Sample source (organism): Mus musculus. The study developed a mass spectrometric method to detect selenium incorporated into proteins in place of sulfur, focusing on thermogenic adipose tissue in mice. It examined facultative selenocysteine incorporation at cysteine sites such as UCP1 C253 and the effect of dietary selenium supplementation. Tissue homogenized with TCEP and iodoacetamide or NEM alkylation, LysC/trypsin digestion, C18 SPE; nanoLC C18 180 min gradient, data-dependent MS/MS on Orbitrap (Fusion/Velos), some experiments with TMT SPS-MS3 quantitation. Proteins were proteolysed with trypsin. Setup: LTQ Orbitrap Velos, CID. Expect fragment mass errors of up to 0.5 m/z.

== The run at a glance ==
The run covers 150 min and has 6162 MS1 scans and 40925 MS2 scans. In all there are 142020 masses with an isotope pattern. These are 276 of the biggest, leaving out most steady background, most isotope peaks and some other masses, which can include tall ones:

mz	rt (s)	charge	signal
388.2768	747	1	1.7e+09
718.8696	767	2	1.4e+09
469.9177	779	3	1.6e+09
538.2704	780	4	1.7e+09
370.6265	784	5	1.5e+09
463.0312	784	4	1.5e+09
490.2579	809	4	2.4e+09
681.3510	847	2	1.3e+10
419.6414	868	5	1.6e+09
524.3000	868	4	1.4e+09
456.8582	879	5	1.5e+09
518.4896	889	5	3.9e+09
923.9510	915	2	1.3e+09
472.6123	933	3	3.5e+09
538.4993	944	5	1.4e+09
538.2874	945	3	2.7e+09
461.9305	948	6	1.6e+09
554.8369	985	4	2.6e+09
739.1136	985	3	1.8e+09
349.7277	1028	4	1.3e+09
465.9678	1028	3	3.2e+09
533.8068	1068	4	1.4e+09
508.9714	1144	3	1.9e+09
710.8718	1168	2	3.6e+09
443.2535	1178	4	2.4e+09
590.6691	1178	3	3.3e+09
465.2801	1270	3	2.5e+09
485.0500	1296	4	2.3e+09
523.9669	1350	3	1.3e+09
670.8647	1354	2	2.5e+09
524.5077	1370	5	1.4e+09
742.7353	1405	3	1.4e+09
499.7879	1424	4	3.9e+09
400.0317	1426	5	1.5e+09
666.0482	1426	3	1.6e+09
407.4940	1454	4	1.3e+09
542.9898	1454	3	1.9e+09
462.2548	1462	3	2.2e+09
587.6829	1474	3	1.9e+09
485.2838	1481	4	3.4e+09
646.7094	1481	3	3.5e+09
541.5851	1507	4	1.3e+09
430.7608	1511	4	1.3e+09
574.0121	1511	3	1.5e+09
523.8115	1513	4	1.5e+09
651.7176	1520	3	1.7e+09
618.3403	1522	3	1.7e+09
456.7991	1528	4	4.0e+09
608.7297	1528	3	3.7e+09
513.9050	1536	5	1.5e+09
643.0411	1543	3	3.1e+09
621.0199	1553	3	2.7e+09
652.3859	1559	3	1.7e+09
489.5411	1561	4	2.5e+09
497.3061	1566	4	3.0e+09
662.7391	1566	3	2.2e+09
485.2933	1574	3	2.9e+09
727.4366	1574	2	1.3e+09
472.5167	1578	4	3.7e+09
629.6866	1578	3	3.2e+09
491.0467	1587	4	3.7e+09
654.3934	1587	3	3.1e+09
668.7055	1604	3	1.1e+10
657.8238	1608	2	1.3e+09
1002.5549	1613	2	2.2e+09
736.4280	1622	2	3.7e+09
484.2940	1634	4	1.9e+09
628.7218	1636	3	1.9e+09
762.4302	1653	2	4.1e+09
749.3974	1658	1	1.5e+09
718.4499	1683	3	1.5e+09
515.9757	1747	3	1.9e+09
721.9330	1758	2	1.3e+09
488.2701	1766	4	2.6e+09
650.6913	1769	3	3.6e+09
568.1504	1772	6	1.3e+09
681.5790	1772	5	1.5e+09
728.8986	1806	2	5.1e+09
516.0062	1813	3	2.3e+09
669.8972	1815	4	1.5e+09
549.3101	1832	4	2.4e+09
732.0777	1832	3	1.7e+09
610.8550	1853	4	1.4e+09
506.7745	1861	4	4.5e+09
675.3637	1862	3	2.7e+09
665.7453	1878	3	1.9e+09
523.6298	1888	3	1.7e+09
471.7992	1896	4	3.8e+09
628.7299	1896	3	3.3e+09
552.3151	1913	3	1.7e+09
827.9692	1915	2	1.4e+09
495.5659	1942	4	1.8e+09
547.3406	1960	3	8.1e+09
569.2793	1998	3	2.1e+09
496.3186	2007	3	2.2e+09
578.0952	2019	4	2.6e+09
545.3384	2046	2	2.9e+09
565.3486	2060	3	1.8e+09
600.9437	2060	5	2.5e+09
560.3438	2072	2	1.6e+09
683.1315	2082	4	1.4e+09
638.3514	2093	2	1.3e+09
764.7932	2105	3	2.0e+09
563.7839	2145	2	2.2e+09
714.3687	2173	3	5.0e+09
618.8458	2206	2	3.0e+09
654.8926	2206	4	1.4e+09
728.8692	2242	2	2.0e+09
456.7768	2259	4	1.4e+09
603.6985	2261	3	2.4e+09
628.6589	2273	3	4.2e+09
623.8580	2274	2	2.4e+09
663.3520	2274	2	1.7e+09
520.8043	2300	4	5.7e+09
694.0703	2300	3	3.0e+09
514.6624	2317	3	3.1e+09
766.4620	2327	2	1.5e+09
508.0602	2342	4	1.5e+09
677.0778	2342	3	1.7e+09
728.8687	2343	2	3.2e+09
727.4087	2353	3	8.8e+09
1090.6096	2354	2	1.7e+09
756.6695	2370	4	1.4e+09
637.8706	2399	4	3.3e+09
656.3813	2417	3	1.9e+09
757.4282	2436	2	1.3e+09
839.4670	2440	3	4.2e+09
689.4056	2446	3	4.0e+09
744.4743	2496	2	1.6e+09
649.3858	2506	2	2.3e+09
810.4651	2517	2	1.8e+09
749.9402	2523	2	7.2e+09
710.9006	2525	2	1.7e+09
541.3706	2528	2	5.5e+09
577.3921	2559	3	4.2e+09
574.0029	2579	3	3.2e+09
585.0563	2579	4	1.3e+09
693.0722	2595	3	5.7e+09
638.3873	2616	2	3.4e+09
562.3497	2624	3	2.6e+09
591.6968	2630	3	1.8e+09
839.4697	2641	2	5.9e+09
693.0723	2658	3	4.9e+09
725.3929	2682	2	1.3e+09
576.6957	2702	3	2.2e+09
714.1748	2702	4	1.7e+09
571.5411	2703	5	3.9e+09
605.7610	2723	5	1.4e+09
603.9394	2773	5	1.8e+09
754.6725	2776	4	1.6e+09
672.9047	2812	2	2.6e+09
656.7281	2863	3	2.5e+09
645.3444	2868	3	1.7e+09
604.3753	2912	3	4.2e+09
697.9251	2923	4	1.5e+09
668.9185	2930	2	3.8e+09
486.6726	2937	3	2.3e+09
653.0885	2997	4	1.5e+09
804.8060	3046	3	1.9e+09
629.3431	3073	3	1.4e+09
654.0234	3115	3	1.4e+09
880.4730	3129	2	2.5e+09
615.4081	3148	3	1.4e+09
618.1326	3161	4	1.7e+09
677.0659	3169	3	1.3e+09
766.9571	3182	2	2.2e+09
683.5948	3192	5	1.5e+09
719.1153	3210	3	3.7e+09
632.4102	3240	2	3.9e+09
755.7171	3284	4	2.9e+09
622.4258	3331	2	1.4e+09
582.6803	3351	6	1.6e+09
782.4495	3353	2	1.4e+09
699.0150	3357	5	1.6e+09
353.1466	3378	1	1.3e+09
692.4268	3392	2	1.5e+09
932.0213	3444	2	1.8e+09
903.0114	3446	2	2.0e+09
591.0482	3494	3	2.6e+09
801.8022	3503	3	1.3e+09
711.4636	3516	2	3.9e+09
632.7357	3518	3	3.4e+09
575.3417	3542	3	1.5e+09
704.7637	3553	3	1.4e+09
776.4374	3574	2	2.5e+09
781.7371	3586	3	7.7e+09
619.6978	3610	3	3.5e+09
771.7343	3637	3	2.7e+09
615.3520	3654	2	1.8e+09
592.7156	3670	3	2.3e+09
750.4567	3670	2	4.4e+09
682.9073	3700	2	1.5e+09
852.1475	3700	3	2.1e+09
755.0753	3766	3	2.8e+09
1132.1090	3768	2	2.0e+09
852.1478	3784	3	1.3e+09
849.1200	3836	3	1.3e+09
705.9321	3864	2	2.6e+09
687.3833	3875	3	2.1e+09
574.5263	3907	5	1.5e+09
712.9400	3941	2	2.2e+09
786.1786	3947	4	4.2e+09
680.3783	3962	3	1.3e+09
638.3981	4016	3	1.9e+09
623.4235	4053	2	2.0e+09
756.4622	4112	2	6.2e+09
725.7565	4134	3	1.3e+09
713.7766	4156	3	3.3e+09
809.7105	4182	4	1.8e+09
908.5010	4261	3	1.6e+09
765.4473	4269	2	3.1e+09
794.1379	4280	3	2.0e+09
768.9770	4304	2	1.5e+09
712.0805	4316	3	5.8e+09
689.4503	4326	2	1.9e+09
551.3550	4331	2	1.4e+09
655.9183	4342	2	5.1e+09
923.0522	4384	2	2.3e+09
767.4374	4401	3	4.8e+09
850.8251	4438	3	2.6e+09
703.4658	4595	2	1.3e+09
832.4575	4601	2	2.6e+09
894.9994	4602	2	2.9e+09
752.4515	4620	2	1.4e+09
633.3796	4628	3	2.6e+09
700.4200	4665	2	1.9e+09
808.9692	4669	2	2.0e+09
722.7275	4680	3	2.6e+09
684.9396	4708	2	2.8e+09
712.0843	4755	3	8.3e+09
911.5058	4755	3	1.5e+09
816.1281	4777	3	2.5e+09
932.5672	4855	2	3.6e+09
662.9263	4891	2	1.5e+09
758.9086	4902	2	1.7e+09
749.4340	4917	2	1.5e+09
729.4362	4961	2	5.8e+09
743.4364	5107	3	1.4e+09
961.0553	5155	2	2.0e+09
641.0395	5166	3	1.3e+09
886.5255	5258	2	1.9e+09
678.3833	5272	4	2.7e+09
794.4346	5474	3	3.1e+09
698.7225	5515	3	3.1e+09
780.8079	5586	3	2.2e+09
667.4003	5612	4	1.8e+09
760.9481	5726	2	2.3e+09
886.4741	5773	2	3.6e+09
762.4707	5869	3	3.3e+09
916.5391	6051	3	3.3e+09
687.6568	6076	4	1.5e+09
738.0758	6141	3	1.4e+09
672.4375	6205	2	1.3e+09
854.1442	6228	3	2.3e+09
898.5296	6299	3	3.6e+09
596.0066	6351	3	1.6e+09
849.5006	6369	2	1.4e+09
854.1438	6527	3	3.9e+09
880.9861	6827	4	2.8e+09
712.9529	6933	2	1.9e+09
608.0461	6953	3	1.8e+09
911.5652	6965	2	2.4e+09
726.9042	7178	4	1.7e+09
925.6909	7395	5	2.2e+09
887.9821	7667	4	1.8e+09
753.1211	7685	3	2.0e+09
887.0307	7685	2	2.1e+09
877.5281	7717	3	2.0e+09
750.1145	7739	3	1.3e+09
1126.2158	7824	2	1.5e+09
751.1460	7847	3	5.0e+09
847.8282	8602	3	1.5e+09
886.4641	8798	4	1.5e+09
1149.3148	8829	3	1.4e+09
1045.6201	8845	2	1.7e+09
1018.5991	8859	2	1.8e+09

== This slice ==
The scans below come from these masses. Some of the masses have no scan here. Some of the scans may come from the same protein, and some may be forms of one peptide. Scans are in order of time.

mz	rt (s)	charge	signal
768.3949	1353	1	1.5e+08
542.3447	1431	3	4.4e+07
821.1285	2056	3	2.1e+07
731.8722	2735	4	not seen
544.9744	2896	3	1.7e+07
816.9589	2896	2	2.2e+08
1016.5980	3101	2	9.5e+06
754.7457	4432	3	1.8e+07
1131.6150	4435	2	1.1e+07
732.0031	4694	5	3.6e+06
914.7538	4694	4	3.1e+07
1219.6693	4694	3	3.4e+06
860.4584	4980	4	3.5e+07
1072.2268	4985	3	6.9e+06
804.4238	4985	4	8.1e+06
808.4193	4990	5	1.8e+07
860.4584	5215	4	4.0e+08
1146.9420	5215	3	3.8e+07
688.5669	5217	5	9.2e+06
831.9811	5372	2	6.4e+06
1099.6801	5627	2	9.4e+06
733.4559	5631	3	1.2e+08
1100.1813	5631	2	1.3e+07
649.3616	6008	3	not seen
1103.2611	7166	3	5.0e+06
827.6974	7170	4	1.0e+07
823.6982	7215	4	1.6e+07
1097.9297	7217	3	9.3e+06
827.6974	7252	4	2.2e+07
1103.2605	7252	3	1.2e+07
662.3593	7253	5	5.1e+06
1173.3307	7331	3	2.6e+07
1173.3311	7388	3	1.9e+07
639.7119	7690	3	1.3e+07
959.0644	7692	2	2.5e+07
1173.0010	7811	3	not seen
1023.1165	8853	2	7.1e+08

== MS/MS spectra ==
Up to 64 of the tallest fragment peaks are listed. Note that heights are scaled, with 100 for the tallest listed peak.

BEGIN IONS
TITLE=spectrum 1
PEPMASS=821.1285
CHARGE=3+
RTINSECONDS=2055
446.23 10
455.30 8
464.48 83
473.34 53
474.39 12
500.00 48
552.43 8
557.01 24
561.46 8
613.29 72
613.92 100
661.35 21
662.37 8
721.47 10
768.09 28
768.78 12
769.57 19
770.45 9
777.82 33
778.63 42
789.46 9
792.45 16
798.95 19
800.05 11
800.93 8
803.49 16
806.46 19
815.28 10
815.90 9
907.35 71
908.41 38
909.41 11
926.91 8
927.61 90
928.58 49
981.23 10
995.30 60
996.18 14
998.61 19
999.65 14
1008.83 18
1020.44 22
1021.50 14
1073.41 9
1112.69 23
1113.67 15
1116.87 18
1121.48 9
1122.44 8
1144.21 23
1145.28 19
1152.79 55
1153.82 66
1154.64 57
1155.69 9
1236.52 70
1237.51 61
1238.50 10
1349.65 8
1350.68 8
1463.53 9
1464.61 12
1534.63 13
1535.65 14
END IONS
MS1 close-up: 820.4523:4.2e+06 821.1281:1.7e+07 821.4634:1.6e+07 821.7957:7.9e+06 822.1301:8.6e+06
Peak identities:
y2 +PK(tmt)	473.34
y4 +PK(tmt)	927.61
y4 2+	464.48
y5 +A	998.61
y5 2+	500.00
y6 +N	1112.69
y6 2+	557.01
y7 2+ +I	613.29
y9 2+ +TD	721.47
y10 2+ +I	777.82
y14 2+	1008.83
y15 2+ +E	1073.41
b2 +(tmt)-SE	446.23
b4 +SQ	661.35
b5 +M	792.45
b6 +D	907.35
b7 +I	1020.44
b8 +T	1121.48
b8 2+	561.46
b9 +D	1236.52
b10 +I	1349.65
b11 +N	1463.53
b12 +A	1534.63
b12 2+	768.09
b14 2+ +PK(tmt)	995.30
y2-H2O	455.30
b8-H2O 2+	552.43
parent-H2O 3+	815.28
y2 isotope	474.39
b4 isotope	662.37
b6 isotope	908.41
y4 isotope	928.58
y5 isotope	999.65
b7 isotope	1021.50
y6 isotope	1113.67
b8 isotope	1122.44
b9 isotope	1237.51
b10 isotope	1350.68
b12 isotope	1535.65
Match: (tmt)-SESQMDITDINAPK(tmt)PK(tmt)
Chance of being right: 99%
Alternative assignments: nothing close
Protein: Neprilysin (Mme, Q61391)

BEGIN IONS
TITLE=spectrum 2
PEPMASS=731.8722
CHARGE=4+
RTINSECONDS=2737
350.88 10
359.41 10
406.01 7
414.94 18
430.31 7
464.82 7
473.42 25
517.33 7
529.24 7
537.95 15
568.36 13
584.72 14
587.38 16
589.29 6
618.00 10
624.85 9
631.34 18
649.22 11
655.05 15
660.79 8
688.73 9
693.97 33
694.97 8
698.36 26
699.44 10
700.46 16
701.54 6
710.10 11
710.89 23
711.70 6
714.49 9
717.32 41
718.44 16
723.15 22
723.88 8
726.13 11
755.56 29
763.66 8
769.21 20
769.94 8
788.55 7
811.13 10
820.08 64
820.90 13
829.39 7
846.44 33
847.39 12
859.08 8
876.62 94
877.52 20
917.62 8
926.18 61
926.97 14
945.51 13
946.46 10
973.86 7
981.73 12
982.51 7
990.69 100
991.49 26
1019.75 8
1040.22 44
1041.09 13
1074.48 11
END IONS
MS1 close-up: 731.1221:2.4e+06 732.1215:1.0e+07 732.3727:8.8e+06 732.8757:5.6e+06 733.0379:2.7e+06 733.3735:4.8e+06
Peak identities:
y11 2+	698.36
y12 2+ +N	755.56
y13 2+ +E	820.08
y14 2+ +L	876.62
y15 2+ +V	926.18
y16 2+ +E	990.69
y16 3+	660.79
y17 2+ +V	1040.22
y17 3+	693.97
b2 +(tmt)-SI	430.31
b3 +S	517.33
b4 +N	631.34
b6 +SQ	846.44
b7 +V	945.51
b8 +E	1074.48
b5-H2O	700.46
b6-NH3	829.39
b5-H2O isotope	701.54
b6 isotope	847.39
Match: (tmt)-SISNSQVEVLENC(nem)GHSVVMERPR
Chance of being right: 99%
Alternative assignments: nothing close
Protein: Monoacylglycerol lipase ABHD6 (Abhd6, Q8R2Y0)

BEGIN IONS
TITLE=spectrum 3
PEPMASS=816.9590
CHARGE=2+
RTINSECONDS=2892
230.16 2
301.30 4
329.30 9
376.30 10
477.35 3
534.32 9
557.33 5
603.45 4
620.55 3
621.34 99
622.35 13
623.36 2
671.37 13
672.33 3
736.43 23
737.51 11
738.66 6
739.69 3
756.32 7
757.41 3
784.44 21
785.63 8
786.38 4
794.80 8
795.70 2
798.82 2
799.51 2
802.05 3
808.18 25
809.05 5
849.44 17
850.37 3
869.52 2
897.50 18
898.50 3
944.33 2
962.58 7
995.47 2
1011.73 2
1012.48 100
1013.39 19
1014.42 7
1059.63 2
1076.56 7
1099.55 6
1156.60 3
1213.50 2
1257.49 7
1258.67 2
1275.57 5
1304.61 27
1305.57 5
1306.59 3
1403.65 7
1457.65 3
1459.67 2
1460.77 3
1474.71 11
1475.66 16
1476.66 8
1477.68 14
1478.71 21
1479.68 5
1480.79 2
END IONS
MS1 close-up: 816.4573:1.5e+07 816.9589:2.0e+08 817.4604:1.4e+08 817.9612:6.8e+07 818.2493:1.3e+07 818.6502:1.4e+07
Peak identities:
y1 +K(tmt)	376.30
y2 +T	477.35
y3 +G	534.32
y4 +S	621.34
y5 +D	736.43
y6 +I	849.44
y7 +L	962.58
y8 +N	1076.56
y9 +C(nem)	1304.61
b1 +(tmt)-V	329.30
b2 +C(nem)	557.33
b3 +N	671.37
b4 +L	784.44
b5 +I	897.50
b6 +D	1012.48
b7 +S	1099.55
b8 +G	1156.60
b9 +T	1257.49
y4-H2O	603.45
y8-NH3	1059.63
b6-NH3	995.47
a1	301.30
a4	756.32
parent-H2O 2+	808.18
y4 isotope	622.35
b3 isotope	672.33
y5 isotope	737.51
b4 isotope	785.63
y6 isotope	850.37
b5 isotope	898.50
b6 isotope	1013.39
b9 isotope	1258.67
y9 isotope	1305.57
Match: (tmt)-VC(nem)NLIDSGTK(tmt)
Chance of being right: 99%
Alternative assignments: nothing close
Protein: Methylmalonate-semialdehyde/malonate-semialdehyde dehydrogenase [acylating], mitochondrial (Aldh6a1, Q9EQ20)

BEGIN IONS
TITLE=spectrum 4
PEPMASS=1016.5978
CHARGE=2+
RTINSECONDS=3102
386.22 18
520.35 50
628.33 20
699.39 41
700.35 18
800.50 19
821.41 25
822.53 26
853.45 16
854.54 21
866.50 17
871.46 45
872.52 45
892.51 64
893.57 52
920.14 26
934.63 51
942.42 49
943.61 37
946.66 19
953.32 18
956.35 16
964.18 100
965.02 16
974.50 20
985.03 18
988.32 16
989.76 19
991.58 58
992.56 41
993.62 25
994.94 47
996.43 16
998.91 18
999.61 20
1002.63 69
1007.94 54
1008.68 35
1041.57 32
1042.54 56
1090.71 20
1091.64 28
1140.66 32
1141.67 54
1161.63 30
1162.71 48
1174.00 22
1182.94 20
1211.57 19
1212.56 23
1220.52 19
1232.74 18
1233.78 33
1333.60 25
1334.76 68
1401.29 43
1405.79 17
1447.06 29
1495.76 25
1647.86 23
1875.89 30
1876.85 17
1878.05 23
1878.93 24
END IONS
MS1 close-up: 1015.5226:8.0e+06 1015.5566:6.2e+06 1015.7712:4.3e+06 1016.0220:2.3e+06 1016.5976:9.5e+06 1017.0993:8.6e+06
Peak identities:
y3 +SGK(tmt)	520.35
y6 +STI	821.41
y7 +A	892.51
y8 +V	991.58
y9 +V	1090.71
y10 +A	1161.63
y11 +A	1232.74
b2 +(tmt)-GV	386.22
b4 +NQ	628.33
b5 +A	699.39
b6 +T	800.50
b7 +A	871.46
b8 +A	942.42
b9 +V	1041.57
b10 +V	1140.66
b11 +A	1211.57
y8-NH3	974.50
b7-H2O	853.45
b7-NH3	854.54
b14-NH3	1495.76
parent-H2O 2+	1007.94
b5 isotope	700.35
b8 isotope	943.61
y8 isotope	992.56
Match: (tmt)-GVNQATAAVVASTISGK(tmt)
Chance of being right: 99%
Alternative assignments: nothing close
Protein: Huntingtin-interacting protein 1 (Hip1, Q8VD75)

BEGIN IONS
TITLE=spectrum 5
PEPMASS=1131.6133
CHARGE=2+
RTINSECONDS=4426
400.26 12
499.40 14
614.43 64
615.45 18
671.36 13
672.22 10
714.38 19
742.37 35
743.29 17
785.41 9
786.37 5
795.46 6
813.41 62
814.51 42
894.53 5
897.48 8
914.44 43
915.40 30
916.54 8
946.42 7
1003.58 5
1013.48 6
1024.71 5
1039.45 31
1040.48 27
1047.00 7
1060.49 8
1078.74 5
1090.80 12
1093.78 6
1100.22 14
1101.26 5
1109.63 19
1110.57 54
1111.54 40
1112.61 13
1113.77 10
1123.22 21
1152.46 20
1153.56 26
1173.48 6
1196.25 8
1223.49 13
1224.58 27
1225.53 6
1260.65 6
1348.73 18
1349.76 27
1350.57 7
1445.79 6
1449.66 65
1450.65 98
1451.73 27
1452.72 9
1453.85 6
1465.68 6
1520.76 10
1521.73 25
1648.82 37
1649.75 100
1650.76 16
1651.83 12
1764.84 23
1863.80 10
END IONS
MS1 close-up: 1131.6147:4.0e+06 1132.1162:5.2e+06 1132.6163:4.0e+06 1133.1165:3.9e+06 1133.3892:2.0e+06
Peak identities:
y10	914.44
y11 +V	1013.48
y12 +P	1110.57
y13 +L	1223.49
y15 +PE	1449.66
y16 +A	1520.76
y18 +GA	1648.82
b2 +(tmt)-GI	400.26
b3 +V	499.40
b4 +N(deam)	614.43
b5 +G	671.36
b6 +A	742.37
b7 +A	813.41
b9 +PE	1039.45
b10 +L	1152.46
b12 +PV	1348.73
b13 +P	1445.79
y10-NH3	897.48
b7-H2O	795.46
a6	714.38
a7	785.41
b4 isotope	615.45
b6 isotope	743.29
y10 isotope	915.40
y12 isotope	1111.54
Match: (tmt)-GIVN(deam)GAAPELPVPTGGPMAGAR
Chance of being right: 99%
Alternative assignments: nothing close
Protein: V-type proton ATPase subunit B, brain isoform (Atp6v1b2, P62814)

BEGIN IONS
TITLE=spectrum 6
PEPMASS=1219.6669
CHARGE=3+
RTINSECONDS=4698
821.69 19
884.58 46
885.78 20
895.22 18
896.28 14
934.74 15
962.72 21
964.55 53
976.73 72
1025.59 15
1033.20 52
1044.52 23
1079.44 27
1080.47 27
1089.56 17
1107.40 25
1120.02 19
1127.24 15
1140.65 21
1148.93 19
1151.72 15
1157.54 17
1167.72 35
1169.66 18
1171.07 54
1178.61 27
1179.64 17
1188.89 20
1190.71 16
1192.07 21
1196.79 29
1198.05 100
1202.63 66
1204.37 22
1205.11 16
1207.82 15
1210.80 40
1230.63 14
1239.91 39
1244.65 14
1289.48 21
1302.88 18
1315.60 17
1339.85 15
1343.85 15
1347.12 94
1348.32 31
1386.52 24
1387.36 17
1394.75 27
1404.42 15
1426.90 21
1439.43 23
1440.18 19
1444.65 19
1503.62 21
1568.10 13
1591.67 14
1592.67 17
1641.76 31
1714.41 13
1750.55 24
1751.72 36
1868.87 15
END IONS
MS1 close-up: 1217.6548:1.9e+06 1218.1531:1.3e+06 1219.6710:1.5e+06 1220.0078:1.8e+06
Peak identities:
y6	964.55
y7 +D	1079.44
y8 +V	1178.61
y9 +H	1315.60
y10 +E	1444.65
y11 +F	1591.67
y13 2+ +YL	934.74
y22 2+	1386.52
y23 3+ +L	962.72
b4	884.58
b7 +PST	1169.66
b12	1641.76
b12 2+	821.69
b13 2+ +F	895.22
b14 2+ +Y	976.73
b15 2+ +L	1033.20
b17 2+ +FE	1171.07
b18 2+ +H	1239.91
b19 2+ +V	1289.48
b20 2+ +D	1347.12
b22 2+ +NA	1439.43
b23 2+ +Q	1503.62
b18-H2O 2+	1230.63
b10-H2O or b21-H2O 2+	1394.75
b4 isotope	885.78
y8 isotope	1179.64
y11 isotope	1592.67
Match: (tmt)-ALK(tmt)LPSTGEGTQFYLFEHVDNAQQFK(tmt) selected as M+1
Chance of being right: 70%
Alternative assignments: (tmt)-ALK(tmt)LPSTGEGTQ(deam)FYLFEHVDNAQQFK(tmt) [10%]
Deamidation and a 13C precursor both add about 1 Da.
Protein: Heme oxygenase 2 (Hmox2, O70252)

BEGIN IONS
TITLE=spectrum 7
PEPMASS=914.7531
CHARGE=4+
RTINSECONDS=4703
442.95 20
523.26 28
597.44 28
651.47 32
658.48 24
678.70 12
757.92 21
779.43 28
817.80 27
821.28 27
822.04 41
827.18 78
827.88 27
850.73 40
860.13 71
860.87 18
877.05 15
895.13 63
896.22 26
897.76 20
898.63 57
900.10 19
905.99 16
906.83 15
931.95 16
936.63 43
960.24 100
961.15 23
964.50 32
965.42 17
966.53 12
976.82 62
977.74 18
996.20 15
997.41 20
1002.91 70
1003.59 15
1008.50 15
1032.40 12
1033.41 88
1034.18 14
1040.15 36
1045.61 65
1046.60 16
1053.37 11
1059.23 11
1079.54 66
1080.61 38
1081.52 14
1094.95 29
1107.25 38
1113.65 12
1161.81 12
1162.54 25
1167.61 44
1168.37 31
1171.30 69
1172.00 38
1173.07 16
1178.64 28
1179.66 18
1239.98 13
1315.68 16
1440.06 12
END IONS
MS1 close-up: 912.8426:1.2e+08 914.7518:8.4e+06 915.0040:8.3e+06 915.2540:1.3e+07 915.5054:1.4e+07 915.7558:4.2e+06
Peak identities:
y2 +FK(tmt)	523.26
y3 +Q	651.47
y4 +Q	779.43
y6 +NA	964.50
y7 +D	1079.54
y8 +V	1178.64
y9 +H	1315.68
y9 2+	658.48
y14 2+	1008.50
b4 2+	442.95
b11 2+	757.92
b13 2+ +QF	895.13
b14 2+ +Y	976.82
b15 2+ +L	1033.41
b17 2+ +FE	1171.30
b18 2+ +H	1239.98
b19 3+ +V	860.13
y6 isotope	965.42
y7 isotope	1080.61
y8 isotope	1179.66
Match: (tmt)-ALK(tmt)LPSTGEGTQFYLFEHVDNAQQFK(tmt)
Chance of being right: 99%
Alternative assignments: nothing close
Protein: Heme oxygenase 2 (Hmox2, O70252)

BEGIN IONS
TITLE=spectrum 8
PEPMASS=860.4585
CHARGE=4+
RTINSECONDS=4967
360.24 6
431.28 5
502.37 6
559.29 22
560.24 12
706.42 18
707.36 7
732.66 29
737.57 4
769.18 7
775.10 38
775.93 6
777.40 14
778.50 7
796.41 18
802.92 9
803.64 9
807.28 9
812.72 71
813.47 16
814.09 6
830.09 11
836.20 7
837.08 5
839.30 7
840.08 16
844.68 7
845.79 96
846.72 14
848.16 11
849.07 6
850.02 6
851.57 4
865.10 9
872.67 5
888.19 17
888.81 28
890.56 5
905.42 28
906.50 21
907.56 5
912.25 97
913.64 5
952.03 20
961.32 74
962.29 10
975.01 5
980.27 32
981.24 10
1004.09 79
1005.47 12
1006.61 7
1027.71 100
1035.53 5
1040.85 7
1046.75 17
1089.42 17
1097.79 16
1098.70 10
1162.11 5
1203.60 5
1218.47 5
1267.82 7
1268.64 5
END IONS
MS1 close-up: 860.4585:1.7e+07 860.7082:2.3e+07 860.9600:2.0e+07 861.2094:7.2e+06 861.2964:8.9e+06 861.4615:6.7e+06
Peak identities:
y3 +GQR	360.24
y4 +A	431.28
y5 +A	502.37
y6 +G	559.29
y7 +F	706.42
y8 +A	777.40
y10 +GA	905.42
y17 2+	844.68
b16 2+	1097.79
b17 3+ +Q	775.10
b18 3+ +L	812.72
b19 2+ +V	1267.82
b19 3+	845.79
b21 3+ +GA	888.19
b22 3+ +A	912.25
b24 3+ +FG	980.27
b14-H2O 2+	975.01
y7 isotope	707.36
Match: (tmt)-N(deam)HGVVMPDANK(tmt)ENTLNQLVGAAFGAAGQR
Chance of being right: 70%
Alternative assignments: (tmt)-NHGVVMPDANK(tmt)EN(deam)TLNQLVGAAFGAAGQR [5%]; (tmt)-NHGVVMPDANK(tmt)ENTLN(deam)QLVGAAFGAAGQR [5%]; (tmt)-NHGVVMPDAN(deam)K(tmt)ENTLNQLVGAAFGAAGQR [5%]
Too few site-determining ions to place the modification firmly.
Protein: Methylmalonate-semialdehyde/malonate-semialdehyde dehydrogenase [acylating], mitochondrial (Aldh6a1, Q9EQ20)

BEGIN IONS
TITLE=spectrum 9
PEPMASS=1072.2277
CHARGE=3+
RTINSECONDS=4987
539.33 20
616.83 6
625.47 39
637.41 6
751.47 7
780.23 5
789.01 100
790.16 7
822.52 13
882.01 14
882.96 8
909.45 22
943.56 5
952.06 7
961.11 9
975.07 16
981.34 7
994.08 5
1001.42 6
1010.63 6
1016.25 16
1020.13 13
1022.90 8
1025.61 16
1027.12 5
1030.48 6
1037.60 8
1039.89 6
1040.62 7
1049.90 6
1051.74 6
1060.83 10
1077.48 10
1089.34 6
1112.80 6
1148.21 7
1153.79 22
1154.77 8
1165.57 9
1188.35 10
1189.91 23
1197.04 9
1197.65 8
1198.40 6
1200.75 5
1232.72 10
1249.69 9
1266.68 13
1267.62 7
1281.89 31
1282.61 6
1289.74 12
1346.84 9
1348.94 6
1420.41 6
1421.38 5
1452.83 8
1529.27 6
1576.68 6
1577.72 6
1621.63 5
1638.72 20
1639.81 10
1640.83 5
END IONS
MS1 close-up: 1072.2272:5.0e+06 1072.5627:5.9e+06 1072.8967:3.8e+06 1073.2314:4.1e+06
Peak identities:
y3 +NFK(tmt)	637.41
y4 +N	751.47
y5 +A	822.52
y6 +S	909.45
y7 +Q	1037.60
y8 +Q	1165.57
y9 +T	1266.68
y10 +W	1452.83
y11 +W	1638.72
b5	1077.48
b5 2+	539.33
b7 +GD	1249.69
b7 2+	625.47
b10 +LVD	1576.68
b10 2+	789.01
b11 2+ +W	882.01
b12 2+ +W	975.07
b13 2+ +T	1025.61
b15 2+ +QQ	1153.79
b16 2+ +S	1197.04
b17 2+ +A	1232.72
b18 2+ +N	1289.74
b19 2+ +N	1346.84
b20 2+ +F	1420.41
b16-H2O 2+	1188.35
y9 isotope	1267.62
b10 isotope	1577.72
y11 isotope	1639.81
Match: (tmt)-NFNK(tmt)DGDLVDWWTQQSANNFK(tmt)
Chance of being right: 99%
Alternative assignments: nothing close
Protein: Neprilysin (Mme, Q61391)

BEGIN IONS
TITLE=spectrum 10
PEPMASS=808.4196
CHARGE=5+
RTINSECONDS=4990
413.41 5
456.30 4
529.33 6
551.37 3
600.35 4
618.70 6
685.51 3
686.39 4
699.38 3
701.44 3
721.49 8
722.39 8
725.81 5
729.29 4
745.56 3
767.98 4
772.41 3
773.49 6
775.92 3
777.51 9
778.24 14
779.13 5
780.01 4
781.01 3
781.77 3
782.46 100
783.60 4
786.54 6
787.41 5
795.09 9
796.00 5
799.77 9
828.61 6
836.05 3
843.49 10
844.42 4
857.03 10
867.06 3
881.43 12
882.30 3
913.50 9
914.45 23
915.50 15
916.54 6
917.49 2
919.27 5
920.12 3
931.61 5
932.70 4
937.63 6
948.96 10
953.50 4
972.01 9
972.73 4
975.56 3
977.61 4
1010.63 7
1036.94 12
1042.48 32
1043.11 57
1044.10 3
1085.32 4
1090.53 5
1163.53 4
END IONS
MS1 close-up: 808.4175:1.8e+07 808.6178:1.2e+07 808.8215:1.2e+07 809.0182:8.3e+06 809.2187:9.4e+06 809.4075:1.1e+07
Peak identities:
y4	701.44
y6 +DH	953.50
b2 +(tmt)-LL	456.30
b4 +QD	699.38
b5 +S	786.54
b6 +G	843.49
b7 +A	914.45
b21 3+	795.09
y7-H2O	1163.53
b6 isotope	844.42
b7 isotope	915.50
Match: (tmt)-LLQDSGAPDGTLNIIHGQHDAVNFIC(nem)DHPDIK(tmt) selected as M+1
Chance of being right: 30%
Alternative assignments: (tmt)-LLQDSGAPDGTLNIIHGQHDAVN(deam)FIC(nem)DHPDIK(tmt) [25%]; (tmt)-LLQDSGAPDGTLN(deam)IIHGQHDAVNFIC(nem)DHPDIK(tmt) [10%]; (tmt)-LLQDSGAPDGTLNIIHGQ(deam)HDAVNFIC(nem)DHPDIK(tmt) [10%]
Protein: Methylmalonate-semialdehyde/malonate-semialdehyde dehydrogenase [acylating], mitochondrial (Aldh6a1, Q9EQ20), if the peptide is right

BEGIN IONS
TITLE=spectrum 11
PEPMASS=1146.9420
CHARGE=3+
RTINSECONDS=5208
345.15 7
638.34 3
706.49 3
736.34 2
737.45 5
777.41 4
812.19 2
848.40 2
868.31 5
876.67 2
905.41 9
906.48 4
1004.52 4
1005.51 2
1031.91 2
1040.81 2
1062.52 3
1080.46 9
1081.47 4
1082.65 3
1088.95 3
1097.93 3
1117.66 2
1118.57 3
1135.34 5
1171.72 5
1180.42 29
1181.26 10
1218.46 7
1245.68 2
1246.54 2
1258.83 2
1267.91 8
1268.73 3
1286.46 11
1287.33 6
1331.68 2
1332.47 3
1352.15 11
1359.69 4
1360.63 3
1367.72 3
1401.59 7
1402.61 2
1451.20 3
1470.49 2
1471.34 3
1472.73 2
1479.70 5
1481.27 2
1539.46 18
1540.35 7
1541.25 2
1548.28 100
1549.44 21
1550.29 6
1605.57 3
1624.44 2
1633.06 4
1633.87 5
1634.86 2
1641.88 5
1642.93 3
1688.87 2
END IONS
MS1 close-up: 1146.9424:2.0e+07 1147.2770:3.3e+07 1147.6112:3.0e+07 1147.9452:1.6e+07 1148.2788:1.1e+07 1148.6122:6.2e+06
Peak identities:
y8	777.41
y9 +A	848.40
y10 +G	905.41
y11 +V	1004.52
y12 +L	1117.66
y13 +Q	1245.68
y14 +N	1359.69
y15 +L	1472.73
y21 2+	1180.42
y23 2+ +PD	1286.46
y24 2+ +M	1352.15
y28 2+	1548.28
b1 +(tmt)-N(deam)	345.15
b4 +HGV	638.34
b5 +V	737.45
b6 +M	868.31
b8 +PD	1080.46
b19 2+	1267.91
b8-H2O	1062.52
y10 isotope	906.48
y11 isotope	1005.51
b8 isotope	1081.47
y13 isotope	1246.54
y14 isotope	1360.63
Match: (tmt)-N(deam)HGVVMPDANK(tmt)ENTLNQLVGAAFGAAGQR
Chance of being right: 85%
Alternative assignments: nothing close
Protein: Methylmalonate-semialdehyde/malonate-semialdehyde dehydrogenase [acylating], mitochondrial (Aldh6a1, Q9EQ20)

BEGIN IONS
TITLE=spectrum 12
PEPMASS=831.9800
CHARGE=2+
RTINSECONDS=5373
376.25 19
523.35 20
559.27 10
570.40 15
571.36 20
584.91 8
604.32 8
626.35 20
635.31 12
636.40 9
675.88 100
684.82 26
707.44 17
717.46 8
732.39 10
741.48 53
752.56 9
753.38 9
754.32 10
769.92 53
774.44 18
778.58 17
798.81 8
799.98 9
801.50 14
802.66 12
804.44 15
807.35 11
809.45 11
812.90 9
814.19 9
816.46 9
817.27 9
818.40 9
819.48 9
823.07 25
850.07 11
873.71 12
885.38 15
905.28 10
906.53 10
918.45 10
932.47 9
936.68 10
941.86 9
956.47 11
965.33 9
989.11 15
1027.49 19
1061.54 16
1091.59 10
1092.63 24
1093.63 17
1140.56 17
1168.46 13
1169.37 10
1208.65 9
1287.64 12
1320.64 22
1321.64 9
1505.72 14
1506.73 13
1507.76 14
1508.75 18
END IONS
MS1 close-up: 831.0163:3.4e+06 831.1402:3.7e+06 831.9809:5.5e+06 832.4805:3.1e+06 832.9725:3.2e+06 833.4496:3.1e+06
Peak identities:
y1 +K(tmt)	376.25
y2 +F	523.35
y3 +I	636.40
y4 +A	707.44
y5 +A	778.58
y6 +Q	906.53
y7 +W	1092.63
y8 +C(nem)	1320.64
b2 +(tmt)-IC(nem)	571.36
b4 +WQ	885.38
b5 +A	956.47
b6 +A	1027.49
b7 +I	1140.56
b8 +F	1287.64
parent-H2O 2+	823.07
y7 isotope	1093.63
y8 isotope	1321.64
Match: (tmt)-IC(nem)WQAAIFK(tmt)
Chance of being right: 99%
Alternative assignments: nothing close
Protein: Phosphatidylinositol 4-kinase alpha (Pi4ka, E9Q3L2)

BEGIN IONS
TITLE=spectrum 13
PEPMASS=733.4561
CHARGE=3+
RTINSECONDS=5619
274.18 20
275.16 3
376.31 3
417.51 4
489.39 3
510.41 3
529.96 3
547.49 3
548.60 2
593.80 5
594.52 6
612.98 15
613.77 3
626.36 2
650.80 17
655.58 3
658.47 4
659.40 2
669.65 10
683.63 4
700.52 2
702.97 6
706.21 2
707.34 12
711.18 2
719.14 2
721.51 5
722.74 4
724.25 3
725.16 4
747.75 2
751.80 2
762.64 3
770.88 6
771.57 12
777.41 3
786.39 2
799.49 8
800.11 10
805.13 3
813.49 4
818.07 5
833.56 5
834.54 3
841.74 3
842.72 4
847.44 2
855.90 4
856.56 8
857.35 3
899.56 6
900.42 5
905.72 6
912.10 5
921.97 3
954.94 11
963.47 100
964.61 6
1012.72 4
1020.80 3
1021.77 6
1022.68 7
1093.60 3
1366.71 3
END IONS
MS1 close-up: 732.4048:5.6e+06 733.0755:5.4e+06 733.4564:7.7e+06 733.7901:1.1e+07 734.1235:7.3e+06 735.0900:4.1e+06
Peak identities:
y2 +VR	274.18
y6	658.47
y7 +Q	786.39
y8 +L	899.56
y12 2+	683.63
b3 +(tmt)-FK(tmt)V	833.56
b7 2+	650.80
b8 2+ +L	707.34
b10 2+ +QG	799.49
b12 2+ +LV	905.72
b13 2+ +D	963.47
b13-NH3 2+	954.94
b3 isotope	834.54
y8 isotope	900.42
Match: (tmt)-FK(tmt)VPQQILQGLVDVR
Chance of being right: 99%
Alternative assignments: nothing close
Protein: Monoacylglycerol lipase ABHD6 (Abhd6, Q8R2Y0)

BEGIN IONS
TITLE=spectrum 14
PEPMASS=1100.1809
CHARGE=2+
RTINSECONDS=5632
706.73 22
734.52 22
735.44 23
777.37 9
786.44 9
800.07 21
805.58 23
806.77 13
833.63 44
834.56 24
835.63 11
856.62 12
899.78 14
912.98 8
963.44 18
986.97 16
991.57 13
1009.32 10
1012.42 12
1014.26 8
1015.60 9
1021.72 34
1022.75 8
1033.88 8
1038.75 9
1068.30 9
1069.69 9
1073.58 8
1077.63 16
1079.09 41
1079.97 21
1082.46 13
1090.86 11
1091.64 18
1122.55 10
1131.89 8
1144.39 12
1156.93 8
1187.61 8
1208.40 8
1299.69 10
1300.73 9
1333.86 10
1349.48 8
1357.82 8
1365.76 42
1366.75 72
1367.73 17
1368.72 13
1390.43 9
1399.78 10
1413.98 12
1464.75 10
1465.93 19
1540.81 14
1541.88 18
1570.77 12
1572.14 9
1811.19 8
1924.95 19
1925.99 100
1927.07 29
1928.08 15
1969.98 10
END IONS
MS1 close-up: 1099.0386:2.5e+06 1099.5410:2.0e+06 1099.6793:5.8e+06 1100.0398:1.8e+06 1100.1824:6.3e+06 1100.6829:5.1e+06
Peak identities:
y7	786.44
y8 +L	899.78
y9 +I	1012.42
y12 +PQ(deam)Q	1366.75
y13 +V	1465.93
b2 +(tmt)-FK(tmt)	734.52
b3 +V	833.63
b6 +PQ(deam)Q	1187.61
b8 +IL	1413.98
b9 +Q	1541.88
b12 +GLV	1811.19
b13 +D	1925.99
a3	805.58
b3 isotope	834.56
y12 isotope	1367.73
b13 isotope	1927.07
Match: (tmt)-FK(tmt)VPQ(deam)QILQGLVDVR
Chance of being right: 50%
Alternative assignments: (tmt)-FK(tmt)VPQQ(deam)ILQGLVDVR [40%]
Protein: Monoacylglycerol lipase ABHD6 (Abhd6, Q8R2Y0)

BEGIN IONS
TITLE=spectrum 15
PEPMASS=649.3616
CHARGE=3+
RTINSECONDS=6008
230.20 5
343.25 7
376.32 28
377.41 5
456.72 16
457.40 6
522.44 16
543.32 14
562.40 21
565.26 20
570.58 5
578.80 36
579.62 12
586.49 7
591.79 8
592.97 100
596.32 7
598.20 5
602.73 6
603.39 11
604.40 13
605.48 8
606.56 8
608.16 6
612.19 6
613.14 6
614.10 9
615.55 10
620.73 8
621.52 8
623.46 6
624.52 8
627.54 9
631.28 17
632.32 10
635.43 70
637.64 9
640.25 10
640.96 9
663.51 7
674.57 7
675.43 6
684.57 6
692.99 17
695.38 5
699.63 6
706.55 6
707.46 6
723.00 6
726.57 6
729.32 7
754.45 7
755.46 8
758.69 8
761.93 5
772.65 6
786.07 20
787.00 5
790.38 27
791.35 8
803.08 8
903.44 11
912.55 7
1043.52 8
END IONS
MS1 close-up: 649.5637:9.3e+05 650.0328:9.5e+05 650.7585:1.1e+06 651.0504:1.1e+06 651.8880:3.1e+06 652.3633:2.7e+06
Peak identities:
y1 +K(tmt)	376.32
y2 +W	562.40
y3 +C(nem)	790.38
y4 +L	903.44
b1 +(tmt)-L	343.25
b4 +PLS	640.25
b7 +SNA	912.55
b7 2+	456.72
b8 +M	1043.52
b8 2+	522.44
b9 2+ +L	578.80
b10 2+ +C(nem)	692.99
b11 2+ +W	786.07
y1 isotope	377.41
y3 isotope	791.35
Match: (tmt)-LPLSSNAMLC(nem)WK(tmt)
Chance of being right: 90%
Alternative assignments: nothing close
Protein: Huntingtin-interacting protein 1 (Hip1, Q8VD75)

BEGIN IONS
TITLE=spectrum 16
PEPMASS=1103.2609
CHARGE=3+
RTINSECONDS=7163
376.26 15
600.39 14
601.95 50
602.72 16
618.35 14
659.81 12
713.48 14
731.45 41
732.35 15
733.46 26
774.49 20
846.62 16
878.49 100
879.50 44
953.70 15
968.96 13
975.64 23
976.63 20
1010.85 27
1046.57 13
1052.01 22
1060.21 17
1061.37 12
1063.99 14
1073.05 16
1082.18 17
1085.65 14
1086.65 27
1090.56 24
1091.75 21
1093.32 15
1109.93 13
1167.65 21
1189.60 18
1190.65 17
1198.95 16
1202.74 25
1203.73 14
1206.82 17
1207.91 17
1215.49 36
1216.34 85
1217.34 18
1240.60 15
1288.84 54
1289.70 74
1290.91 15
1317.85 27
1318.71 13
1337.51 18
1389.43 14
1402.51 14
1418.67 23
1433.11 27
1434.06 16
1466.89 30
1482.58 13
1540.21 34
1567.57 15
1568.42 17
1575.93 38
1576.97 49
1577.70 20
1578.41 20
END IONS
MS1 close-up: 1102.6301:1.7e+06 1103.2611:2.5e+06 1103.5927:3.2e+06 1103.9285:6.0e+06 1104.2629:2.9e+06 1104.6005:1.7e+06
Peak identities:
y1 +K(tmt)	376.26
y2 +K(tmt)	733.46
y3 +L	846.62
y4 +E	975.64
y6 +NL	1202.74
y6 2+	601.95
y7 +D	1317.85
y11 2+	953.70
y12 2+ +N	1010.85
y13 2+ +V	1060.21
y14 2+ +V	1109.93
y16 2+ +PD	1215.49
y19 2+ +SLF	1389.43
y21 2+ +VS	1482.58
b4	618.35
b5 +L	731.45
b6 +F	878.49
b8 +PD	1090.56
b9 +V	1189.60
b21 2+	1466.89
y16-H2O 2+	1206.82
b4-H2O	600.39
b5-H2O	713.48
b5 isotope	732.35
b6 isotope	879.50
y6 isotope	1203.73
y7 isotope	1318.71
Match: (tmt)-DVSSLFPDVVNC(nem)MQTDNLELK(tmt)K(tmt)
Chance of being right: 99%
Alternative assignments: nothing close
Protein: AP-2 complex subunit beta (Ap2b1, Q9DBG3)

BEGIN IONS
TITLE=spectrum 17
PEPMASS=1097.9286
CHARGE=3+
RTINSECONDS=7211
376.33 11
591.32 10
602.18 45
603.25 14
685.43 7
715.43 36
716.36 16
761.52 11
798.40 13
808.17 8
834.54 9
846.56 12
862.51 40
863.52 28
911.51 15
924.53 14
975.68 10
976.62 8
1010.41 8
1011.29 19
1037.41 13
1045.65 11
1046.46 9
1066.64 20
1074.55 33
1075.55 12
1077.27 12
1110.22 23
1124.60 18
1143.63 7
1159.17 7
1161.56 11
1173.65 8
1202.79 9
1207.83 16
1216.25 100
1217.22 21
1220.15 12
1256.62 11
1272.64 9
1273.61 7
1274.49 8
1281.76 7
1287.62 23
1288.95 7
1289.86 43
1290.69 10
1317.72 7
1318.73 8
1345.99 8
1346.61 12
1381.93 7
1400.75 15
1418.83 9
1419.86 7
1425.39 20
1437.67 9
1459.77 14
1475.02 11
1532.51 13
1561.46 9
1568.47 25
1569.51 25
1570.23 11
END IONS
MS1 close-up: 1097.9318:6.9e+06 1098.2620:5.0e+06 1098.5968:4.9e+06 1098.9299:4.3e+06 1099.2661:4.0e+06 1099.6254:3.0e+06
Peak identities:
y1 +K(tmt)	376.33
y3 +LK(tmt)	846.56
y4 +E	975.68
y6 +NL	1202.79
y7 +D	1317.72
y8 +T	1418.83
y12 2+	1010.41
y17 2+	1288.95
y18 2+ +L	1345.99
b5	715.43
b6 +F	862.51
b8 +PD	1074.55
b9 +V	1173.65
b10 +V	1272.64
b12 2+ +NC(nem)	808.17
b16 2+	1045.65
b18 2+ +NL	1159.17
a6	834.54
b4 or y6 2+	602.18
b5 isotope	716.36
b6 isotope	863.52
b8 isotope	1075.55
b10 isotope	1273.61
y8 isotope	1419.86
Match: (tmt)-DVSALFPDVVNC(nem)MQTDNLELK(tmt)K(tmt)
Chance of being right: 99%
Alternative assignments: nothing close
Protein: a variant or close relative of AP-2 complex subunit beta (Ap2b1, Q9DBG3)

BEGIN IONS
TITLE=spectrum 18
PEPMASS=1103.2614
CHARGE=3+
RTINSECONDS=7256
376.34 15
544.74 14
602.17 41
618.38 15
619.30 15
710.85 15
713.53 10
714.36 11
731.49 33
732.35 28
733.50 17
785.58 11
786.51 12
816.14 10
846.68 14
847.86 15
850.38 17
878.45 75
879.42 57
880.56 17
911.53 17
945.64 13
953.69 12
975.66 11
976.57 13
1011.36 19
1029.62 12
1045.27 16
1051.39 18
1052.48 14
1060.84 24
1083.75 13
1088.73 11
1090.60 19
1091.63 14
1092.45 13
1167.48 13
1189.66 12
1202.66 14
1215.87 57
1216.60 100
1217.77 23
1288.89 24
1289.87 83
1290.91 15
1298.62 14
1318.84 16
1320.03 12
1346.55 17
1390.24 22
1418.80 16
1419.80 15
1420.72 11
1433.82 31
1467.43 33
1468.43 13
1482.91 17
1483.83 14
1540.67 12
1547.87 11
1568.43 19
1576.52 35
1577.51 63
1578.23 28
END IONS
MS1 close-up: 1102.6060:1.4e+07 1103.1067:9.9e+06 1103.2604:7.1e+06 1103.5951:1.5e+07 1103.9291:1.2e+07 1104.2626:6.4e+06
Same precursor as scan 16, but 2 min later. Shared peaks include scan 16's b8, b9, y1, y3, y6, y6 2+, y11 2+ and y16 2+.
Peak identities:
y1 +K(tmt)	376.34
y3 +LK(tmt)	846.68
y5 +LE	1088.73
y6 +N	1202.66
y6 2+	602.17
y8 +TD	1418.80
y11 2+ +C(nem)MQ	953.69
y16 2+	1215.87
b4	618.38
b5 +L	731.49
b6 +F	878.45
b8 +PD	1090.60
b9 +V	1189.66
b12 2+ +VNC(nem)	816.14
b14 2+ +MQ	945.64
b5-H2O	713.53
y4 or b7	975.66
y15 2+ or b18 2+	1167.48
b8 isotope	1091.63
y8 isotope	1419.80
Match: (tmt)-DVSSLFPDVVNC(nem)MQTDNLELK(tmt)K(tmt)
Chance of being right: 99%
Alternative assignments: nothing close
Protein: AP-2 complex subunit beta (Ap2b1, Q9DBG3)

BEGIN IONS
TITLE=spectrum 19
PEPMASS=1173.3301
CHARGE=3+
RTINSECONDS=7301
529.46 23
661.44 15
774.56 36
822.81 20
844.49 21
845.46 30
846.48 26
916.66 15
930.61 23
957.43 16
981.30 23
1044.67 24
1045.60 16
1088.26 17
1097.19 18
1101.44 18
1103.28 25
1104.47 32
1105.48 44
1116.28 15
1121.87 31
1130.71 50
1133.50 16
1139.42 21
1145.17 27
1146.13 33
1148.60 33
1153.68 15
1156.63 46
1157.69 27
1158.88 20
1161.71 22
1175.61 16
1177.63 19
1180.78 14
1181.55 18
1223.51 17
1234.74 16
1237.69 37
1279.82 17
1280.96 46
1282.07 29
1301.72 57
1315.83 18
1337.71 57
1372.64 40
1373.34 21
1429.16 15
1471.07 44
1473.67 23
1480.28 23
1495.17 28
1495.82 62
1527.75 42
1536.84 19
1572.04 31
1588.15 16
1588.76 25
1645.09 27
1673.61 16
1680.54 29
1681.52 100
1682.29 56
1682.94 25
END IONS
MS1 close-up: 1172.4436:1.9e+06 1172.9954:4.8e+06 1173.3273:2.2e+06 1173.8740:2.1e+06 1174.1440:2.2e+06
Peak identities:
y4	661.44
y5 +L	774.56
y6 +A	845.46
y7 +A	916.66
y8 +Q	1044.67
y13 2+	930.61
y14 2+ +T	981.30
y16 2+ +N(deam)V	1088.26
y20 2+	1280.96
y23 2+ +SC(nem)I	1495.17
y25 2+ +GE	1588.76
b5	844.49
b6 +I	957.43
b7 +F	1104.47
b8 +A	1175.61
b17 2+	1181.55
b18 2+ +I	1237.69
b19 2+ +Q	1301.72
b21 2+ +AA	1372.64
b22 2+ +L	1429.16
b23 2+ +T	1480.28
b25 2+ +LA	1572.04
y8 isotope	1045.60
Match: (tmt)-LGESC(nem)IFAPAN(deam)VTSEK(tmt)EIQAALTLAK(tmt)
Chance of being right: 75%
Alternative assignments: (tmt)-LGESC(nem)IFAPANVTSEK(tmt)EIQ(deam)AALTLAK(tmt) [5%]
Too few site-determining ions to place the modification firmly.
Protein: 3-hydroxyacyl-CoA dehydrogenase type-2 (Hsd17b10, O08756)

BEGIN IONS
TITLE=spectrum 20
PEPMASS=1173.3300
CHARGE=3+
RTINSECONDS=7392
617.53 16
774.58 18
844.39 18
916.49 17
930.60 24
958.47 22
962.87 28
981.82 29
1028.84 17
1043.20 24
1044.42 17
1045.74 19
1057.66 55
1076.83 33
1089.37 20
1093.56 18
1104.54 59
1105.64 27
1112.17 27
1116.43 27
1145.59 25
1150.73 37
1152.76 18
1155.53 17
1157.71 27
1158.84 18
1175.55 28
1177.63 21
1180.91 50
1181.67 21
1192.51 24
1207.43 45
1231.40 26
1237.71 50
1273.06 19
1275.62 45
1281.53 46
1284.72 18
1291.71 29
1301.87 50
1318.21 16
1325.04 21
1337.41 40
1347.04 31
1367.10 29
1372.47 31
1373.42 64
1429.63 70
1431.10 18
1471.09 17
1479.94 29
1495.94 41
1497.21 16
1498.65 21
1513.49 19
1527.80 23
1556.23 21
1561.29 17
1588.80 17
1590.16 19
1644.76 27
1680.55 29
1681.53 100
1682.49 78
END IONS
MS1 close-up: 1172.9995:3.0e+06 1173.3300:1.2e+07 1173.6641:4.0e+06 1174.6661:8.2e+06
Peak identities:
y5	774.58
y7 +AA	916.49
y9 +IQ	1157.71
y13 2+	930.60
y19 2+	1207.43
y20 2+ +F	1281.53
y25 2+	1588.80
b5	844.39
b7 +IF	1104.54
b8 +A	1175.55
b17 2+	1180.91
b18 2+ +I	1237.71
b19 2+ +Q	1301.87
b20 2+ +A	1337.41
b21 2+ +A	1372.47
b22 2+ +L	1429.63
b23 2+ +T	1479.94
b7 isotope	1105.64
y9 isotope	1158.84
Match: (tmt)-LGESC(nem)IFAPAN(deam)VTSEK(tmt)EIQAALTLAK(tmt)
Chance of being right: 65%
Alternative assignments: (tmt)-LGESC(nem)IFAPANVTSEK(tmt)EIQAALTLAK(tmt) selected as M+1 [5%]; (tmt)-LGESC(nem)IFAPANVTSEK(tmt)EIQ(deam)AALTLAK(tmt) [5%]
Protein: 3-hydroxyacyl-CoA dehydrogenase type-2 (Hsd17b10, O08756), if the peptide is right

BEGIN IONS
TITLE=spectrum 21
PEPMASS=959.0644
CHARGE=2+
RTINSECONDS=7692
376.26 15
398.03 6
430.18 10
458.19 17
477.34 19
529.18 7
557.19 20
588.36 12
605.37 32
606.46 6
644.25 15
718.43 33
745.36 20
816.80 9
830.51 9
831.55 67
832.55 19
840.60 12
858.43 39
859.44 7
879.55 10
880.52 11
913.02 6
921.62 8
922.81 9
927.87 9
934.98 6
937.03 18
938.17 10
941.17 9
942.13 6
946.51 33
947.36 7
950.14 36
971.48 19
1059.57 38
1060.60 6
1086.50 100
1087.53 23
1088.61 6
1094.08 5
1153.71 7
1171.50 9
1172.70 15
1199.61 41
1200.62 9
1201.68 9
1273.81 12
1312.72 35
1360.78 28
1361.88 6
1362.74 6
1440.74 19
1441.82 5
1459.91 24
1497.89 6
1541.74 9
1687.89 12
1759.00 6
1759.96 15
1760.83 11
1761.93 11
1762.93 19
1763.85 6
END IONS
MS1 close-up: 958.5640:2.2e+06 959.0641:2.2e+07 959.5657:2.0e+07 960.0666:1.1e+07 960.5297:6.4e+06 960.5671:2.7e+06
Peak identities:
y1 +K(tmt)	376.26
y2 +T	477.34
y3 +Q	605.37
y4 +I	718.43
y5 +L	831.55
y6 +D	946.51
y7 +L	1059.57
y8 +L	1172.70
y9 +T	1273.81
y10 +S	1360.78
y11 +V	1459.91
b1 +(tmt)-C(nem)	458.19
b2 +V	557.19
b3 +S	644.25
b4 +T	745.36
b5 +L	858.43
b6 +L	971.48
b7 +D	1086.50
b8 +L	1199.61
b9 +I	1312.72
b10 +Q	1440.74
b11 +T	1541.74
y3-NH3	588.36
a1	430.18
a2	529.18
a5	830.51
parent-H2O 2+	950.14
y3 isotope	606.46
y5 isotope	832.55
b5 isotope	859.44
y6 isotope	947.36
y7 isotope	1060.60
b7 isotope	1087.53
b8 isotope	1200.62
y10 isotope	1361.88
Match: (tmt)-C(nem)VSTLLDLIQTK(tmt)
Chance of being right: 99%
Alternative assignments: nothing close
Protein: AP-2 complex subunit beta (Ap2b1, Q9DBG3) (or a close relative)

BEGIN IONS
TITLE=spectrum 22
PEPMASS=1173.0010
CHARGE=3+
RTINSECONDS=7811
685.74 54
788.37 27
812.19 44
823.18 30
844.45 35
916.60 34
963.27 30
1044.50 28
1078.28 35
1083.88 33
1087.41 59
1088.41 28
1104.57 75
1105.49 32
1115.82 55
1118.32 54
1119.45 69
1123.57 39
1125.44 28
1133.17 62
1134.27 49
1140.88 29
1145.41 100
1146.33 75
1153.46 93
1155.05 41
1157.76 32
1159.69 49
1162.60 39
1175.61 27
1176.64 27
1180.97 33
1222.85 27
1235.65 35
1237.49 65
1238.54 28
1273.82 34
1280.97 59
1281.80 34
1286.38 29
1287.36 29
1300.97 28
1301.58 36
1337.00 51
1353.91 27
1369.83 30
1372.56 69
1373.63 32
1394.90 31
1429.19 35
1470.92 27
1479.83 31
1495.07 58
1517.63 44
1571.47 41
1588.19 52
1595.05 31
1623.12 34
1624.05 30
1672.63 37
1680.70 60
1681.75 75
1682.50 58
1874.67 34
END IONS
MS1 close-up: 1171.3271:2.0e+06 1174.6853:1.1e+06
Peak identities:
y7	916.60
y8 +Q	1044.50
y9 +I	1157.76
y17 2+	1123.57
y20 2+ +FAP	1280.97
y23 2+ +SC(nem)I	1495.07
y25 2+ +GE	1588.19
b5	844.45
b7 +IF	1104.57
b8 +A	1175.61
b17 2+	1180.97
b18 2+ +I	1237.49
b19 2+ +Q	1301.58
b20 2+ +A	1337.00
b21 2+ +A	1372.56
b22 2+ +L	1429.19
b25 2+ +TLA	1571.47
b7 isotope	1105.49
Match: (tmt)-LGESC(nem)IFAPANVTSEK(tmt)EIQAALTLAK(tmt)
Chance of being right: 99%
Alternative assignments: nothing close
Protein: 3-hydroxyacyl-CoA dehydrogenase type-2 (Hsd17b10, O08756)

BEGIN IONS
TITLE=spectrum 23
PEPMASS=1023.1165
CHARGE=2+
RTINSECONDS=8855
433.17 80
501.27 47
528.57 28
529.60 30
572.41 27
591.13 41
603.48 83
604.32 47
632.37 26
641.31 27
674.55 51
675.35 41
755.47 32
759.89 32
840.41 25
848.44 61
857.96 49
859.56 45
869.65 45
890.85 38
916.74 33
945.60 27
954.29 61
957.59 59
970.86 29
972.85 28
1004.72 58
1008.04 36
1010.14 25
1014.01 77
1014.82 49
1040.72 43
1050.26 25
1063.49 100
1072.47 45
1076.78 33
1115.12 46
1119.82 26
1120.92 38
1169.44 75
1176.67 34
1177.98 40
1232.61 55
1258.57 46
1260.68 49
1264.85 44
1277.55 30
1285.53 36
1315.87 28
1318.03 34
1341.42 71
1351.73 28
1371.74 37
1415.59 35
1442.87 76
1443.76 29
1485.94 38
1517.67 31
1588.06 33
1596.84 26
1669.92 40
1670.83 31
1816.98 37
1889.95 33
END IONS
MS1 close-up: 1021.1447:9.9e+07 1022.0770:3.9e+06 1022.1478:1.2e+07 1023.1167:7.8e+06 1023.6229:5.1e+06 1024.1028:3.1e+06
Peak identities:
y2 +GK(tmt)	433.17
y4 +GL	603.48
y5 +A	674.55
y7 +EL	916.74
y8 +F	1063.49
y9 +I	1176.67
y12 +INN	1517.67
b3 +(tmt)-ANL	528.57
b4 +I	641.31
b5 +N	755.47
b6 +N	869.65
b9 +IFE	1258.57
b10 +L	1371.74
b11 +A	1442.87
b14 +GLG	1669.92
parent-H2O 2+	1014.01
b11 isotope	1443.76
b14 isotope	1670.83
Match: (tmt)-ANLINNIFELAGLGK(tmt)
Chance of being right: 99%
Alternative assignments: nothing close
Protein: Leucyl-cystinyl aminopeptidase (Lnpep, Q8C129)

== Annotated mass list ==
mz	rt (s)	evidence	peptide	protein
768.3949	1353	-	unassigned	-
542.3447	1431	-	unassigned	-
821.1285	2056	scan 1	(tmt)-SESQMDITDINAPK(tmt)PK(tmt)	Mme
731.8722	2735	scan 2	(tmt)-SISNSQVEVLENC(nem)GHSVVMERPR	Abhd6
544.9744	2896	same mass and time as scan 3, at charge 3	(tmt)-VC(nem)NLIDSGTK(tmt)	Aldh6a1
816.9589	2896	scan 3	(tmt)-VC(nem)NLIDSGTK(tmt)	Aldh6a1
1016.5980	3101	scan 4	(tmt)-GVNQATAAVVASTISGK(tmt)	Hip1
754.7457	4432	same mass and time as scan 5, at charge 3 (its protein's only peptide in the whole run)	(tmt)-GIVN(deam)GAAPELPVPTGGPMAGAR	Atp6v1b2 (rests on one peptide)
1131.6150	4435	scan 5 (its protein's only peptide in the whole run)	(tmt)-GIVN(deam)GAAPELPVPTGGPMAGAR	Atp6v1b2 (rests on one peptide)
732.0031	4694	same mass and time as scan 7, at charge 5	(tmt)-ALK(tmt)LPSTGEGTQFYLFEHVDNAQQFK(tmt)	Hmox2
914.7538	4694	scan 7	(tmt)-ALK(tmt)LPSTGEGTQFYLFEHVDNAQQFK(tmt)	Hmox2
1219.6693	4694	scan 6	(tmt)-ALK(tmt)LPSTGEGTQFYLFEHVDNAQQFK(tmt) selected as M+1 (uncertain)	Hmox2
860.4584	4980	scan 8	(tmt)-N(deam)HGVVMPDANK(tmt)ENTLNQLVGAAFGAAGQR (site uncertain)	Aldh6a1
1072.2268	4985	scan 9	(tmt)-NFNK(tmt)DGDLVDWWTQQSANNFK(tmt)	Mme
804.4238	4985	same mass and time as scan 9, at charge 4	(tmt)-NFNK(tmt)DGDLVDWWTQQSANNFK(tmt)	Mme
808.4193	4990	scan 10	(tmt)-LLQDSGAPDGTLNIIHGQHDAVNFIC(nem)DHPDIK(tmt) selected as M+1 (only a guess)	Aldh6a1, if the peptide is right
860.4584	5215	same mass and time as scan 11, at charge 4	(tmt)-N(deam)HGVVMPDANK(tmt)ENTLNQLVGAAFGAAGQR	Aldh6a1
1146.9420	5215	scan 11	(tmt)-N(deam)HGVVMPDANK(tmt)ENTLNQLVGAAFGAAGQR	Aldh6a1
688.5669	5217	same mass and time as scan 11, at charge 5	(tmt)-N(deam)HGVVMPDANK(tmt)ENTLNQLVGAAFGAAGQR	Aldh6a1
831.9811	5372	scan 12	(tmt)-IC(nem)WQAAIFK(tmt)	Pi4ka
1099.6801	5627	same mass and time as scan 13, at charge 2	(tmt)-FK(tmt)VPQQILQGLVDVR	Abhd6
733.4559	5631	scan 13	(tmt)-FK(tmt)VPQQILQGLVDVR	Abhd6
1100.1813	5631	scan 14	(tmt)-FK(tmt)VPQ(deam)QILQGLVDVR (uncertain)	Abhd6
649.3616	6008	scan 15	(tmt)-LPLSSNAMLC(nem)WK(tmt)	Hip1
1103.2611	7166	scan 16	(tmt)-DVSSLFPDVVNC(nem)MQTDNLELK(tmt)K(tmt)	Ap2b1
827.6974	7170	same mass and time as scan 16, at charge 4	(tmt)-DVSSLFPDVVNC(nem)MQTDNLELK(tmt)K(tmt)	Ap2b1
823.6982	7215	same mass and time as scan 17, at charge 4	(tmt)-DVSALFPDVVNC(nem)MQTDNLELK(tmt)K(tmt)	a variant or close relative of Ap2b1
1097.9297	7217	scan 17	(tmt)-DVSALFPDVVNC(nem)MQTDNLELK(tmt)K(tmt)	a variant or close relative of Ap2b1
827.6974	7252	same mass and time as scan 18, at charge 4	(tmt)-DVSSLFPDVVNC(nem)MQTDNLELK(tmt)K(tmt)	Ap2b1
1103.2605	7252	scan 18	(tmt)-DVSSLFPDVVNC(nem)MQTDNLELK(tmt)K(tmt)	Ap2b1
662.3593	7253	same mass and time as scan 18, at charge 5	(tmt)-DVSSLFPDVVNC(nem)MQTDNLELK(tmt)K(tmt)	Ap2b1
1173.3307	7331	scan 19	(tmt)-LGESC(nem)IFAPAN(deam)VTSEK(tmt)EIQAALTLAK(tmt) (site uncertain)	Hsd17b10
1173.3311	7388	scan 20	(tmt)-LGESC(nem)IFAPAN(deam)VTSEK(tmt)EIQAALTLAK(tmt) (uncertain)	Hsd17b10, if the peptide is right
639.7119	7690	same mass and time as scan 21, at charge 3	(tmt)-C(nem)VSTLLDLIQTK(tmt)	Ap2b1 (or a close relative)
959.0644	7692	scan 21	(tmt)-C(nem)VSTLLDLIQTK(tmt)	Ap2b1 (or a close relative)
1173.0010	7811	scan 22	(tmt)-LGESC(nem)IFAPANVTSEK(tmt)EIQAALTLAK(tmt)	Hsd17b10
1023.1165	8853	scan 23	(tmt)-ANLINNIFELAGLGK(tmt)	Lnpep

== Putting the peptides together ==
- Scans 1 and 9: 2 peptides of Neprilysin (Mme, Q61391). These scans cover residues 4-19 and 596-616 of its 750 residues.
- Scans 2, 13 and 14: 2 peptides of Monoacylglycerol lipase ABHD6 (Abhd6, Q8R2Y0). These scans cover residues 222-236 and 292-314 of its 336 residues.
- Scans 3, 8 and 11: 2 peptides of Methylmalonate-semialdehyde/malonate-semialdehyde dehydrogenase [acylating], mitochondrial (Aldh6a1, Q9EQ20). These scans cover residues 288-316 and 367-376 of its 535 residues. Scan 10 may belong here too.
- Scans 4 and 15: 2 peptides of Huntingtin-interacting protein 1 (Hip1, Q8VD75). These scans cover residues 83-94 and 933-949 of its 1029 residues.
- Scans 16, 17, 18 and 21: 3 peptides of AP-2 complex subunit beta (Ap2b1, Q9DBG3) or of its close relatives.